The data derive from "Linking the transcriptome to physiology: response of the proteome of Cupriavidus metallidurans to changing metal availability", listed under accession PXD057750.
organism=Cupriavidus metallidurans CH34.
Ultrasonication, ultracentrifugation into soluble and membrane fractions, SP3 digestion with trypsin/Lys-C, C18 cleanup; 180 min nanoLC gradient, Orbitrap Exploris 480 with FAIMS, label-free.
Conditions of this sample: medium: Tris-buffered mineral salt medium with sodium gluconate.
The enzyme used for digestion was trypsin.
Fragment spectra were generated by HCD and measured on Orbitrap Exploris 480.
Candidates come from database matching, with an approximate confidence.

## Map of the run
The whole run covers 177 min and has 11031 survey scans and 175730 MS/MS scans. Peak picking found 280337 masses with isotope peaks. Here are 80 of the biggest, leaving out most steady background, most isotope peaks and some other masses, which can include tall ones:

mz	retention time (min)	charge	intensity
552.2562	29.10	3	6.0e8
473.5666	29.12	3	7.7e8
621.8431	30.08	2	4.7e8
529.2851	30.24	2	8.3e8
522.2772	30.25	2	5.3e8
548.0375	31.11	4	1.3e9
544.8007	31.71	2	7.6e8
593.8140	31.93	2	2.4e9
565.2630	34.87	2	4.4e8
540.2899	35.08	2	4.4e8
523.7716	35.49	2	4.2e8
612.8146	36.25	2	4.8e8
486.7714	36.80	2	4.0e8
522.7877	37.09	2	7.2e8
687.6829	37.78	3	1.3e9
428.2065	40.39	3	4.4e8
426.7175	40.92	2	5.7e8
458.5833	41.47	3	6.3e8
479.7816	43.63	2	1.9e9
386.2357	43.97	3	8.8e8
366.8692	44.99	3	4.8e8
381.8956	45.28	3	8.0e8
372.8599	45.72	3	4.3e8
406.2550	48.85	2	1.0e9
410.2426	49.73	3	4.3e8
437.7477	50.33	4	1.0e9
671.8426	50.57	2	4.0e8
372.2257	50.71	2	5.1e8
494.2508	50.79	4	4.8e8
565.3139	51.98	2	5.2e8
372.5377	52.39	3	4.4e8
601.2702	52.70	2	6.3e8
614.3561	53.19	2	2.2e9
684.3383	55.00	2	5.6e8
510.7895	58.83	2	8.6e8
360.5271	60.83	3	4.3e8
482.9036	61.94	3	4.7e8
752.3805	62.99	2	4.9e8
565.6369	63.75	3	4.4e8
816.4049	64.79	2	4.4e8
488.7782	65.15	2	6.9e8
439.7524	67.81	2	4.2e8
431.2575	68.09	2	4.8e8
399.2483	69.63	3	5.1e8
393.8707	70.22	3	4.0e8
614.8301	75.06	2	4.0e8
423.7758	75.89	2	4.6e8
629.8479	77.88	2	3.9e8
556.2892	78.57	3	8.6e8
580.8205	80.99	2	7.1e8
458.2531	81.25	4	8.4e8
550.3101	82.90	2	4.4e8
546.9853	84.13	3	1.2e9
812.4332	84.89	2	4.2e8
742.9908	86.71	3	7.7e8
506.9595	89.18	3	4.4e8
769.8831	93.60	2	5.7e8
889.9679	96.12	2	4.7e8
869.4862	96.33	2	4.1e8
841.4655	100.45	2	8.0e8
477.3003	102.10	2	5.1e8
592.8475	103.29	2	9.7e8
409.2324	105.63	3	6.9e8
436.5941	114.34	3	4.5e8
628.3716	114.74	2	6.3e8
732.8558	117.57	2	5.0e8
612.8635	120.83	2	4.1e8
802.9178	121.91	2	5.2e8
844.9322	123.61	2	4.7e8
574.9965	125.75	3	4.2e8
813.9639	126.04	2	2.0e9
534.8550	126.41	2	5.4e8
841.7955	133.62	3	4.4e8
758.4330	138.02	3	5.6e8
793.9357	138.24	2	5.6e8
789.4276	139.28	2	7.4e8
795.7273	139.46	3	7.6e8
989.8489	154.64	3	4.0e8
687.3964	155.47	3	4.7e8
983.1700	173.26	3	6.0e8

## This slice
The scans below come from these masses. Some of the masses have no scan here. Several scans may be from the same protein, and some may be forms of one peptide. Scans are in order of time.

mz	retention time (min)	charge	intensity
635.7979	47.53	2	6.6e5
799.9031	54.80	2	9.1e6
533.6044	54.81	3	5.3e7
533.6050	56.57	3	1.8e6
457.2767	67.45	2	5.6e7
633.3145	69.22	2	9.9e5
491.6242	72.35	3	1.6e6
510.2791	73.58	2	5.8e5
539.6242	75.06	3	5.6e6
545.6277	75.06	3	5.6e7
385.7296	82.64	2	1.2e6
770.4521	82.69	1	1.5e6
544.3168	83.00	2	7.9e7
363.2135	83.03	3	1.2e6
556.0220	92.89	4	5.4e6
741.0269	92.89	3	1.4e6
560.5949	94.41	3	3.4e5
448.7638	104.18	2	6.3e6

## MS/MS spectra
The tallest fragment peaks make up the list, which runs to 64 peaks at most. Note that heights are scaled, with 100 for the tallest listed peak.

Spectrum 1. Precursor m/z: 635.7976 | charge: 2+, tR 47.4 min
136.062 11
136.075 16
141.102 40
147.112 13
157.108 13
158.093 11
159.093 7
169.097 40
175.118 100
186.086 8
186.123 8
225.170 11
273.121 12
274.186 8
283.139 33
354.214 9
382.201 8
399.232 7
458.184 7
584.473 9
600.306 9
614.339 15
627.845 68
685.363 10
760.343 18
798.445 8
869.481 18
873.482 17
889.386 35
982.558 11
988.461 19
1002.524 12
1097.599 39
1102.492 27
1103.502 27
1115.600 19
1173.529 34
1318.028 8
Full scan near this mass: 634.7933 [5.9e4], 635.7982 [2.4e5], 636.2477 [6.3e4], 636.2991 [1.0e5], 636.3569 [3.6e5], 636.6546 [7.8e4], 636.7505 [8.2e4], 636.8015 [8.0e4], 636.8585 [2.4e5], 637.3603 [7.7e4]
Top hit: PANVEC[Carbamidomethyl]YYVR
Conf.: 99%
Peaks accounted for:
Y immonium 136.075
a(2) 141.102
y(1)-H2O 157.108
y(1)-NH3 158.093
b(2) 169.097
y(1) 175.118
int AN 186.086
y(2) 274.186
b(3) 283.139
a(4) 354.214
b(4) 382.201
y(4) 600.306
y(5) 760.343
y(6) 889.386
y(7) 988.461
y(8) 1102.492
y(8) isotope 1103.502
y(9) 1173.529

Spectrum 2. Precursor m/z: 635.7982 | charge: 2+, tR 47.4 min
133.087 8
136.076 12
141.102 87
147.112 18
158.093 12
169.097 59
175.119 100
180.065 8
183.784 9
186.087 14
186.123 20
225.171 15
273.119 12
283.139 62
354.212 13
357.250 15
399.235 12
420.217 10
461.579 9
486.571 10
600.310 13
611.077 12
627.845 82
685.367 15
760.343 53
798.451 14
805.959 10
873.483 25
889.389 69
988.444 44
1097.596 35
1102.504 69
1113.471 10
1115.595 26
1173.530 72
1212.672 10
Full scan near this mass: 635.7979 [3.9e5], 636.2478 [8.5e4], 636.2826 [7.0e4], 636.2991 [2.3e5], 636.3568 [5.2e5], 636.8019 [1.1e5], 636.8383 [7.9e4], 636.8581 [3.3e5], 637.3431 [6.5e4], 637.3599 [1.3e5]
The same precursor as scan 1 and at about the same time. The peaks in common include that scan's b(3), y(1), y(4), y(5), y(6), y(7), y(8) and y(9).
Top hit: PANVEC[Carbamidomethyl]YYVR
Conf.: 99%
Peaks accounted for:
Y immonium 136.076
a(2) 141.102
y(1)-NH3 158.093
b(2) 169.097
y(1) 175.119
int AN 186.087
b(3) 283.139
y(3)-NH3 420.217
y(4) 600.310
y(5) 760.343
y(6) 889.389
y(7) 988.444
y(8) 1102.504
y(9) 1173.530

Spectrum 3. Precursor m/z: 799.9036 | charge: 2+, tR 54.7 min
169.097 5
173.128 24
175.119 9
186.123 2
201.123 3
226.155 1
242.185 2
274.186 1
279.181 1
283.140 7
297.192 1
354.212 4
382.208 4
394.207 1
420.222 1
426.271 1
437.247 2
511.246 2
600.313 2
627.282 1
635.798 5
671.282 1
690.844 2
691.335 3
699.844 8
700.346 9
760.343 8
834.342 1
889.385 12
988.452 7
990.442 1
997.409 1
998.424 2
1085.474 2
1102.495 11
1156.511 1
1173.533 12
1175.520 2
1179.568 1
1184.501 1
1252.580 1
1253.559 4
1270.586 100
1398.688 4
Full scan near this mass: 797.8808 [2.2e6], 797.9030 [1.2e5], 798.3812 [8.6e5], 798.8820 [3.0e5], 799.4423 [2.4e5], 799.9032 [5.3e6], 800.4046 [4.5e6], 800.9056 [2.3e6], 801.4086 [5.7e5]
Compared with scan 2, this peptide measures about 328.21 Da heavier. The peaks in common include scan 2's y(1), y(4), y(5), y(6), y(7), y(8) and y(9).
Top hit: SIKPANVEC[Carbamidomethyl]YYVR
Conf.: 99%
Peaks accounted for:
int PA 169.097
a(2) 173.128
y(1) 175.119
b(2) 201.123
int KP 226.155
int IK 242.185
y(2) 274.186
int PAN 283.140
int KPA 297.192
int PANV 382.208
y(3)-NH3 420.222
b(4) 426.271
y(3) 437.247
y(4) 600.313
y(10)-NH3++ 627.282
y(10)++ 635.798
int PANVEC[Carbamidomethyl] 671.282
y(11)-H2O++ 690.844
y(11)-NH3++ 691.335
y(11)++ 699.844
y(11)++ isotope 700.346
y(5) 760.343
y(6) 889.385
y(7) 988.452
y(8)-NH3 1085.474
y(8) 1102.495
y(9)-NH3 1156.511
y(9) 1173.533
y(10)-H2O 1252.580
y(10)-NH3 1253.559
y(10) 1270.586
y(11) 1398.688

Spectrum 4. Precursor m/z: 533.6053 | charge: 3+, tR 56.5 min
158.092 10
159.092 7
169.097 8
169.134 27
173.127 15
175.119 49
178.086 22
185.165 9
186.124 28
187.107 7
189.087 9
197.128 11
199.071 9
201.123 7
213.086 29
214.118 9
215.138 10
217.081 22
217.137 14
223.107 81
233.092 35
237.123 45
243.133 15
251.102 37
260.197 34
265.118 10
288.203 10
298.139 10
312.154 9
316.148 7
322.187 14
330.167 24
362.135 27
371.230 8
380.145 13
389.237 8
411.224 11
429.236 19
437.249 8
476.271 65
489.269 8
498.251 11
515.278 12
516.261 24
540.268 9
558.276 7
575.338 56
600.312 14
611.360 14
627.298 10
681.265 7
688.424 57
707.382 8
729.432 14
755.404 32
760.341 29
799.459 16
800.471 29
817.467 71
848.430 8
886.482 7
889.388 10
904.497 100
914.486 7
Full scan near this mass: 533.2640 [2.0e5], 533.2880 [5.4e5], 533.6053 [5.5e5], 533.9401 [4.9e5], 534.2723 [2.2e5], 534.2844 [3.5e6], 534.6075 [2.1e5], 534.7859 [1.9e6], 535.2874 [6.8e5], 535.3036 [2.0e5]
Same neutral mass as scan 3, in a different charge state, but 2 min later. Recurring here: that scan's b(2), y(1), y(3), y(4), y(5) and y(6).
Top hit: SIKPANVEC[Carbamidomethyl]YYVR
Conf.: 90%
Peaks accounted for:
y(1)-NH3 158.092
a(2) 173.127
y(1) 175.119
b(2) 201.123
b(8)-H2O++ 411.224
y(3) 437.249
y(4) 600.312
y(5) 760.341
y(6) 889.388
Probable co-eluting peptide: YSELVSEIK [z=2] - b(2) 251.102, y(2) 260.197, b(3) 380.145, y(3) 389.237, y(4) 476.271, y(5) 575.338, y(6) 688.424, y(7) 817.467, y(8) 904.497

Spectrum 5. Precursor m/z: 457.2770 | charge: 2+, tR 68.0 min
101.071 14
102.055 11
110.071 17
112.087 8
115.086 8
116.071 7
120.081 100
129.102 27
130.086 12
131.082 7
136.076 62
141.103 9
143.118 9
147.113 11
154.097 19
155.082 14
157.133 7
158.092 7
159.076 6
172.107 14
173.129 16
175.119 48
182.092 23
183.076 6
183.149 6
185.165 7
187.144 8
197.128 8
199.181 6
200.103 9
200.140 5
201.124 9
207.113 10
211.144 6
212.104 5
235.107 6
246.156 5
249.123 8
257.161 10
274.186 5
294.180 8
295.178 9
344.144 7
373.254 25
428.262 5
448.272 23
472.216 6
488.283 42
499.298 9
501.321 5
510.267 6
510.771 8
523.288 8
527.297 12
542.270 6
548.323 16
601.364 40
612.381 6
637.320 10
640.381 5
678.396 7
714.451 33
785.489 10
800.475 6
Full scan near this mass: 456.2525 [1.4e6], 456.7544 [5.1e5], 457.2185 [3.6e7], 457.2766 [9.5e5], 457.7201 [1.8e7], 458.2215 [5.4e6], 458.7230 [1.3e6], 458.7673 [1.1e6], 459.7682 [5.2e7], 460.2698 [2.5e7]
Top hit: QALLDVVR
Conf.: 99%
Peaks accounted for:
a(1) 101.071
R-NH3 immonium 112.087
y(1)-NH3 158.092
a(2) 172.107
y(1) 175.119
b(2)-H2O 182.092
b(2)-NH3 183.076
b(2) 200.103
y(2)-NH3 257.161
y(2) 274.186
b(3)-H2O 295.178
y(3) 373.254
precursor-H2O++ 448.272
y(4) 488.283
b(5)-H2O 523.288
y(5) 601.364
y(6) 714.451
y(7) 785.489

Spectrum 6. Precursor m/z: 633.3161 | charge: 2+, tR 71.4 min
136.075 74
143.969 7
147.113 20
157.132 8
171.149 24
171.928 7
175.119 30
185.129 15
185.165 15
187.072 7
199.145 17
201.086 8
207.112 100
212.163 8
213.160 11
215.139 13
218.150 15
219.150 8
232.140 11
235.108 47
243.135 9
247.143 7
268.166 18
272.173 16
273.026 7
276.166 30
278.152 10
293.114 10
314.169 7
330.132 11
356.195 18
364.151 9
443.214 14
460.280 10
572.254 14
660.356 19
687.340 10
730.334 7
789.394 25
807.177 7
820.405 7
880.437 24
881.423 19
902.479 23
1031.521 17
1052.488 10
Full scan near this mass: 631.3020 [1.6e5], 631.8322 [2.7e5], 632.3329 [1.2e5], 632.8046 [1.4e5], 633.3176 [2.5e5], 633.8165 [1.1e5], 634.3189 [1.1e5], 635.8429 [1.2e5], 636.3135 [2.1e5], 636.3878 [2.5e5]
Top hit: AYELEAELEAK
Conf.: 99%
Peaks accounted for:
Y immonium 136.075
y(1) 147.113
int EA 201.086
a(2) 207.112
int EL-CO 215.139
y(2) 218.150
b(2) 235.108
int EL 243.135
int YE 293.114
int LEA 314.169
int EAE 330.132
b(3) 364.151
int ELEA 443.214
y(4) 460.280
y(6) 660.356
y(7) 789.394
y(8) 902.479
y(9) 1031.521

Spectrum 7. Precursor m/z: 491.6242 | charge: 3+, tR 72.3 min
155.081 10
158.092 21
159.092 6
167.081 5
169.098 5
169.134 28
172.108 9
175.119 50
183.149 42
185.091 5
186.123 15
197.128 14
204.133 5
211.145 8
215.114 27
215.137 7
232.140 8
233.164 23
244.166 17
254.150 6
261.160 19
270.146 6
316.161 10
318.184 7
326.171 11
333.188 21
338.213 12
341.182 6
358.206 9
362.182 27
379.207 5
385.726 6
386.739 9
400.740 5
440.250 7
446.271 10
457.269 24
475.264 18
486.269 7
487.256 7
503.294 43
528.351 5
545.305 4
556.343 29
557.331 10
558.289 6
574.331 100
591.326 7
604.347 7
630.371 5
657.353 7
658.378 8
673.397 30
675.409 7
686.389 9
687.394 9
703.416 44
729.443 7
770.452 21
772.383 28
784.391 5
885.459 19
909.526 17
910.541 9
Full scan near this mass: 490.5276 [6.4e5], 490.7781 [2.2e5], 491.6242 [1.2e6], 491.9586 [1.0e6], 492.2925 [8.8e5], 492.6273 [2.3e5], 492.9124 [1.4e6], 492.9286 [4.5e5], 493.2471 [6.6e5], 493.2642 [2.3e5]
Top hit: VTK[Carbamidomethyl]AVFPVAGLGTR
Conf.: 55%
Other candidates: [Carbamidomethyl]-VTKAVFPVAGLGTR (confidence 15%)
Peaks accounted for, assuming the first:
y(1)-NH3 158.092
int PV-CO 169.134
y(1) 175.119
int PV 197.128
y(3)-NH3 316.161
int AVF 318.184
y(3) 333.188
int TK[Carbamidomethyl]A 358.206
y(8)++ 385.726
b(7)++ 400.740
b(4)-NH3 440.250
y(4) 446.271
b(4) 457.269
y(5)-NH3 486.269
y(5) 503.294
a(5) 528.351
b(5) 556.343
y(6) 574.331
y(7) 673.397
b(6)-NH3 686.389
y(13)++ 687.394
b(6) 703.416
y(8) 770.452

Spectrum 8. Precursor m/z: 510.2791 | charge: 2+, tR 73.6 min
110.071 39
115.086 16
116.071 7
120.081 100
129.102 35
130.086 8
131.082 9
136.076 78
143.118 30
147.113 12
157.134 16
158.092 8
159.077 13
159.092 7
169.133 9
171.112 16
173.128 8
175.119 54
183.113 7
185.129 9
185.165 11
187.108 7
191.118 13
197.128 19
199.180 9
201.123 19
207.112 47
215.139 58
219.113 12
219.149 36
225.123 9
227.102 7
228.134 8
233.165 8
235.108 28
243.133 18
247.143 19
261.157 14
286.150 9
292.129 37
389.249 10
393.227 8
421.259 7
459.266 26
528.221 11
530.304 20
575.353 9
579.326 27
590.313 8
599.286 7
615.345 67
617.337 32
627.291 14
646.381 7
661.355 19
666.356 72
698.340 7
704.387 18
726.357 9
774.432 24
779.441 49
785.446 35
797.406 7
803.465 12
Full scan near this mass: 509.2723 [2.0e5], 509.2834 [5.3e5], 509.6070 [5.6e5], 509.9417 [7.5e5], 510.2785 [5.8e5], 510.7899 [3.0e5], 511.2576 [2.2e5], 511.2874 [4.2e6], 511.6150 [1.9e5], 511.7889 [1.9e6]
Top hit: unassigned

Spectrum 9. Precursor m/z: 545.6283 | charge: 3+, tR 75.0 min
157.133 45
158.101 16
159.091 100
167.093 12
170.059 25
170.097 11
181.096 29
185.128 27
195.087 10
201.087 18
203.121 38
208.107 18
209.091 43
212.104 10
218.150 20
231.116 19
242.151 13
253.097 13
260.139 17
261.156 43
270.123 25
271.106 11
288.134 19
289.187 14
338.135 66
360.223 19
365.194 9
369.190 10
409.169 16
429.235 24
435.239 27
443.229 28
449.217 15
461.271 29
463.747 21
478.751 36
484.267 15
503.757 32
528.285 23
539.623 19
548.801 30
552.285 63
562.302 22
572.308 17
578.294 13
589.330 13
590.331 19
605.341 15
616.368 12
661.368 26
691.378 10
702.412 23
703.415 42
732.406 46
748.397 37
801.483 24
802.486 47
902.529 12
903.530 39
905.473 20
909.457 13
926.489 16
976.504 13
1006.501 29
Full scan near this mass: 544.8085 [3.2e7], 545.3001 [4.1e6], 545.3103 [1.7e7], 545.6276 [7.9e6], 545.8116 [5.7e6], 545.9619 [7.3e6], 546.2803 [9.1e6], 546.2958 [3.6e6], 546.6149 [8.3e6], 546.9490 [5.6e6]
Top hit: QPEALGLGHAVLC[Carbamidomethyl]AAK
Conf.: 99%
Peaks accounted for:
b(2)-H2O 208.107
b(2)-NH3 209.091
y(2) 218.150
int ALG 242.151
y(3) 289.187
b(3)-NH3 338.135
int GLGH 365.194
b(4)-NH3 409.169
y(8)++ 435.239
b(9)-H2O++ 443.229
y(4) 449.217
y(9)++ 463.747
b(10)-H2O++ 478.751
b(11)-H2O++ 528.285
precursor-H2O+++ 539.623
y(11)++ 548.801
y(5) 562.302
b(6)-H2O 578.294
y(12)++ 605.341
y(6) 661.368
b(7)-H2O 691.378
y(7) 732.406
b(8)-H2O 748.397
y(9)-NH3 909.457
y(9) 926.489
Probable co-eluting peptide: WTVLQTVGGK [z=2] - y(3) 261.156, b(2) 288.134, y(4) 360.223, y(5) 461.271, y(6) 589.330, y(7) 702.412, y(8) 801.483, y(9) 902.529

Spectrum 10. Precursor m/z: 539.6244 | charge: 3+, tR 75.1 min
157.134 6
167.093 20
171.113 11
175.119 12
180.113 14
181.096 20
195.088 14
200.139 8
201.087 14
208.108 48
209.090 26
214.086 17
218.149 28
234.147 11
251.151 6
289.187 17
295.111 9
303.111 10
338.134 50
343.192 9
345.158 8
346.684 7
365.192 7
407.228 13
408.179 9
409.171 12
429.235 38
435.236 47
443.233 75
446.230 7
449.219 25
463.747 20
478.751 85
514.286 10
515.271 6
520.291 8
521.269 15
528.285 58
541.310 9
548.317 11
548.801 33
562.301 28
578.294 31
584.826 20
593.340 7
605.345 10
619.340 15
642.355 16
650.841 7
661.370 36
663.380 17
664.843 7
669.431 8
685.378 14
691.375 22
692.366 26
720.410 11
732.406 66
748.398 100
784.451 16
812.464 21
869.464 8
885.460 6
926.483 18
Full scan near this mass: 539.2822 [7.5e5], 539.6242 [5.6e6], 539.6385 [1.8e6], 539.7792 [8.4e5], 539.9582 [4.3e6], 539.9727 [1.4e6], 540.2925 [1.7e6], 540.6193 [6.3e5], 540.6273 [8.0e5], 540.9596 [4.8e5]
Top hit: QPE[Dehydrated]ALGLGHAVLC[Carbamidomethyl]AAK
Conf.: 50%
Other candidates: PQE[Dehydrated]ALGLGHAVLC[Carbamidomethyl]AAK (confidence 5%)
Peaks accounted for, assuming the first:
int GH-CO 167.093
int LG 171.113
int GH 195.088
y(2)-H2O 200.139
b(2)-H2O 208.108
b(2)-NH3 209.090
y(2) 218.149
y(3) 289.187
int C[Carbamidomethyl]AA 303.111
int LC[Carbamidomethyl]A 345.158
int GLGH 365.192
y(8)++ 435.236
b(9)++ 443.233
y(4) 449.219
y(9)++ 463.747
b(10)++ 478.751
y(10)++ 520.291
b(5) 521.269
b(11)++ 528.285
y(11)++ 548.801
y(5) 562.301
b(6) 578.294
b(12)++ 584.826
y(12)++ 605.345
y(6) 661.370
a(7) 663.380
b(13)++ 664.843
b(7) 691.375
y(7) 732.406
b(8) 748.398
y(8) 869.464
b(9) 885.460
y(9) 926.483

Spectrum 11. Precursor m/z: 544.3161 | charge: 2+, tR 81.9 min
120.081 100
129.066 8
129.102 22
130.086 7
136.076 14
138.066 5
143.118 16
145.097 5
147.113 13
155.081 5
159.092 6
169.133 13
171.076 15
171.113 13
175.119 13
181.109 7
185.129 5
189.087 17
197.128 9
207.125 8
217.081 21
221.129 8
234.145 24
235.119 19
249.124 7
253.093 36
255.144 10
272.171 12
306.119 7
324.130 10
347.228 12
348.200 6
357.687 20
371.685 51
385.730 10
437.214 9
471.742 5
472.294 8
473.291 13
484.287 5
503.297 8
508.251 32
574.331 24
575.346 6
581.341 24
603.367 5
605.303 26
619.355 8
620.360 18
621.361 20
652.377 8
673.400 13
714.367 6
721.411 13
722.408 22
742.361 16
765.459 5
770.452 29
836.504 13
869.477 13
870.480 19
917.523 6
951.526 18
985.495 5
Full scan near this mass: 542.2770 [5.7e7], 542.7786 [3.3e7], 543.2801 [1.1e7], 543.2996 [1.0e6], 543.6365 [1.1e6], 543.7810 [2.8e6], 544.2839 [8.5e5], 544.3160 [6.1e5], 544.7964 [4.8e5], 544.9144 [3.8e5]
Top hit: AVFPVAGLGTR
Conf.: 99%
Peaks accounted for:
F immonium 120.081
a(2) 143.118
b(2) 171.113
y(1) 175.119
y(8)++ 385.730
y(5) 503.297
y(6) 574.331
y(7) 673.400
y(8) 770.452
y(9) 917.523

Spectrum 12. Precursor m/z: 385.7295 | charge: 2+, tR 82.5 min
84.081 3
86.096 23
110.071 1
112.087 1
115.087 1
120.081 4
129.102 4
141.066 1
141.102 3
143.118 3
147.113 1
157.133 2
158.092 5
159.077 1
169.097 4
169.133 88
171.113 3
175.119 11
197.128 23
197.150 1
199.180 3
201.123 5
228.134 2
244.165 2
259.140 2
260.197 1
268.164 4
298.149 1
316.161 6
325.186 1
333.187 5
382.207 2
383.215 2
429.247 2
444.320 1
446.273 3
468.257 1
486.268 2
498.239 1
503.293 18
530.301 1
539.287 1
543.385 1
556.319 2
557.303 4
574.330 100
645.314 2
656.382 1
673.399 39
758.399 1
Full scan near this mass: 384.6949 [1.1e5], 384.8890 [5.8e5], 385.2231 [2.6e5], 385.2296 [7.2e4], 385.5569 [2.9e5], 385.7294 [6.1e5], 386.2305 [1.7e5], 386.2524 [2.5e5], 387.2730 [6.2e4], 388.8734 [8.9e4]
Compared with scan 11, this peptide measures about 317.17 Da lighter. Recurring here: scan 11's y(1), y(5), y(6) and y(7).
Top hit: PVAGLGTR
Conf.: 99%
Peaks accounted for:
L/I immonium 86.096
R-NH3 immonium 112.087
int GT-H2O 141.066
int VA-CO 143.118
y(1)-NH3 158.092
int GT 159.077
a(2) 169.133
int VA 171.113
y(1) 175.119
b(2) 197.128
int VAG 228.134
y(2)-NH3 259.140
b(3) 268.164
y(3)-NH3 316.161
b(4) 325.186
y(3) 333.187
y(4)-NH3 429.247
y(4) 446.273
y(5)-NH3 486.268
y(5) 503.293
y(6)-H2O 556.319
y(6)-NH3 557.303
y(6) 574.330
y(7) 673.399

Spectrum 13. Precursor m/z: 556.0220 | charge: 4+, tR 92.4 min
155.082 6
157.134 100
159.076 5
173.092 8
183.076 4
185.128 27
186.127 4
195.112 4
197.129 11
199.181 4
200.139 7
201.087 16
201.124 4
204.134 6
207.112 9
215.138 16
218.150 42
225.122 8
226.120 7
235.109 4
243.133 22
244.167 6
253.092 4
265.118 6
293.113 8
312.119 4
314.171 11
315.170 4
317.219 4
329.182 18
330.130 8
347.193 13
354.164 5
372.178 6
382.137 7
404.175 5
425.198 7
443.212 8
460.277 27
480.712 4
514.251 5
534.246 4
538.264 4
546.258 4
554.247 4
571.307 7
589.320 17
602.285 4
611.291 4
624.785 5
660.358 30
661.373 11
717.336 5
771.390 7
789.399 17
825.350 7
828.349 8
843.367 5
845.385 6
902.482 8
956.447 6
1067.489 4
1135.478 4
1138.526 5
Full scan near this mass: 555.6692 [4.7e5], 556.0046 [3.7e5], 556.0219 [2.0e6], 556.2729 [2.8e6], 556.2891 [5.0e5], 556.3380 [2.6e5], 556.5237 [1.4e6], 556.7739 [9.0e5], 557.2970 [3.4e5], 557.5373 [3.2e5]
Compared with scan 6, the neutral mass is about 955.44 Da heavier. The peaks in common include scan 6's y(2), y(4), y(6), y(7) and y(8).
Top hit: AIEDHFDKAYELEAELEAK
Conf.: 99%
Peaks accounted for:
a(2) 157.134
int EA-CO 173.092
int EA-H2O 183.076
b(2) 185.128
y(2)-H2O 200.139
int EA 201.087
y(2)-NH3 201.124
int AY-CO 207.112
int IE-CO 215.138
y(2) 218.150
int IE-H2O 225.122
int AY 235.109
int IE 243.133
int DH 253.092
int YE-CO 265.118
int YE 293.113
int EAE-H2O 312.119
b(3) 314.171
y(3)-H2O 329.182
int EAE 330.130
y(3) 347.193
int ELE-H2O 354.164
int ELE 372.178
int EDH 382.137
int ELEA 443.212
y(4) 460.277
b(9)++ 514.251
y(18)++++ 538.264
y(5)-H2O 571.307
y(5) 589.320
y(6) 660.358
y(7)-H2O 771.390
y(7) 789.399
b(7) 828.349
y(8) 902.482
b(8) 956.447

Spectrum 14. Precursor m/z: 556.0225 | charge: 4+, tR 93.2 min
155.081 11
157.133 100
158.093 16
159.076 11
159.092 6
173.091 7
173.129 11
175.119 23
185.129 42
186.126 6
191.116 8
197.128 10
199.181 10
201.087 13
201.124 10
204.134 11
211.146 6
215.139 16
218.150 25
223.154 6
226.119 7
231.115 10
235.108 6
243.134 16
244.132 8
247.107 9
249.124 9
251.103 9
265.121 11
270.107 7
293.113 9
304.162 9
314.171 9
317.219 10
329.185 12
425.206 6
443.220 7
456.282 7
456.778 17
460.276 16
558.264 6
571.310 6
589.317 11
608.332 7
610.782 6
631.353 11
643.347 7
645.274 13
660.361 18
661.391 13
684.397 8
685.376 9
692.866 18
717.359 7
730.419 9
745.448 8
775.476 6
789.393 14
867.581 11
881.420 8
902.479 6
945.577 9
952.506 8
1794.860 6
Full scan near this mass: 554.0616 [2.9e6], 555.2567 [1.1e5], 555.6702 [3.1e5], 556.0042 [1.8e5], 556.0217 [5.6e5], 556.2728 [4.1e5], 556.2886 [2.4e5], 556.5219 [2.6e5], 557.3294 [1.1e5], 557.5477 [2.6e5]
Same precursor as scan 13. Shared peaks include scan 13's b(2), b(3), y(2), y(4), y(5), y(6), y(7) and y(8).
Top hit: AIEDHFDKAYELEAELEAK
Conf.: 99%
Peaks accounted for:
a(2) 157.133
b(2) 185.129
y(2)-NH3 201.124
y(2) 218.150
b(3) 314.171
y(3)-H2O 329.185
y(4) 460.276
y(5)-H2O 571.310
y(5) 589.317
y(6) 660.361
y(18)+++ 717.359
y(7) 789.393
y(8) 902.479

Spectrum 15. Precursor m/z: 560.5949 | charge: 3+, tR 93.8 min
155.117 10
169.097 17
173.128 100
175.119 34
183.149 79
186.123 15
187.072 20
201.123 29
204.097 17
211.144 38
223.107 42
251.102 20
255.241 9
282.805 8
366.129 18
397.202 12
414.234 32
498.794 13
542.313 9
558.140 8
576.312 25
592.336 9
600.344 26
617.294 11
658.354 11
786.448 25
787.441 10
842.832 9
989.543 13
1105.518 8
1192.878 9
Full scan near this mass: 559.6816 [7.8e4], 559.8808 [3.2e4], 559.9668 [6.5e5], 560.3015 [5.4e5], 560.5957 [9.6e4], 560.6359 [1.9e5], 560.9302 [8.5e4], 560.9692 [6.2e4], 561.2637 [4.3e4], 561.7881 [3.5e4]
Top hit: no peptide assigned

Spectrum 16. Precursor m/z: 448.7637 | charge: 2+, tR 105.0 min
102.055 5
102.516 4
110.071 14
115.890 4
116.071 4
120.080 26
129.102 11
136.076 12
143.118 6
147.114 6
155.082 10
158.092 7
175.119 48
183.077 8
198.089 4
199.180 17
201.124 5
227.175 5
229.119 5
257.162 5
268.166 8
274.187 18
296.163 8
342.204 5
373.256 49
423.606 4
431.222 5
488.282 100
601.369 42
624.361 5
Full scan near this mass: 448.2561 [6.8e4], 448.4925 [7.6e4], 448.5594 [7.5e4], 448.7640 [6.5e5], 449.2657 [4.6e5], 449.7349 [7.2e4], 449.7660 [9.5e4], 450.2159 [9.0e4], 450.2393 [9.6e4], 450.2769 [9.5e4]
Against scan 5, this peptide measures about 17.03 Da lighter. The peaks in common include scan 5's y(1), y(2), y(3), y(4) and y(5). Shifted by that mass: that scan's b(2) to 183.077.
Top hit: [Gln->pyro-Glu]-QALLDVVR
Conf.: 99%
Peaks accounted for:
a(2) 155.082
y(1)-NH3 158.092
y(1) 175.119
b(2) 183.077
int LL-CO 199.180
int LD-CO 201.124
int LL 227.175
int LD 229.119
y(2)-NH3 257.162
a(3) 268.166
y(2) 274.187
b(3) 296.163
int LLD 342.204
y(3) 373.256
y(4) 488.282
y(5) 601.369

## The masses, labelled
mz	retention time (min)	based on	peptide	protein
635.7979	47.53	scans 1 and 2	PANVEC[Carbamidomethyl]YYVR	galU
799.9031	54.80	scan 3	SIKPANVEC[Carbamidomethyl]YYVR	galU
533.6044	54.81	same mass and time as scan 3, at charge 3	SIKPANVEC[Carbamidomethyl]YYVR	galU
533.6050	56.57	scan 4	SIKPANVEC[Carbamidomethyl]YYVR	galU
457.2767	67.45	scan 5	QALLDVVR	galU
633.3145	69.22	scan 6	AYELEAELEAK	galU
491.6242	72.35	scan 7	VTK[Carbamidomethyl]AVFPVAGLGTR (uncertain)	galU, if the peptide is right
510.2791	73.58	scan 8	unassigned	-
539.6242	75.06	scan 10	QPE[Dehydrated]ALGLGHAVLC[Carbamidomethyl]AAK (only a guess)	galU, if the peptide is right
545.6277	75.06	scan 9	QPEALGLGHAVLC[Carbamidomethyl]AAK	galU
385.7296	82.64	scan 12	PVAGLGTR	galU
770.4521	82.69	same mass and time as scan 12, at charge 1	PVAGLGTR	galU
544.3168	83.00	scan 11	AVFPVAGLGTR	galU
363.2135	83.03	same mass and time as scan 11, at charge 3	AVFPVAGLGTR	galU
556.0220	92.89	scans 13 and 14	AIEDHFDKAYELEAELEAK	galU
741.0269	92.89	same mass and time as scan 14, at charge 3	AIEDHFDKAYELEAELEAK	galU
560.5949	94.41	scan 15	unassigned	-
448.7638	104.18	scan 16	[Gln->pyro-Glu]-QALLDVVR	galU

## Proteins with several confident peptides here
- Scans 1, 2, 3, 4, 5, 6, 9, 11, 12, 13, 14 and 16: 8 peptides of UTP--glucose-1-phosphate uridylyltransferase (galU, Q1LK18). These scans cover residues 8-18, 64-82 and 85-121 of its 299 residues. Scans 7 and 10 may belong here too.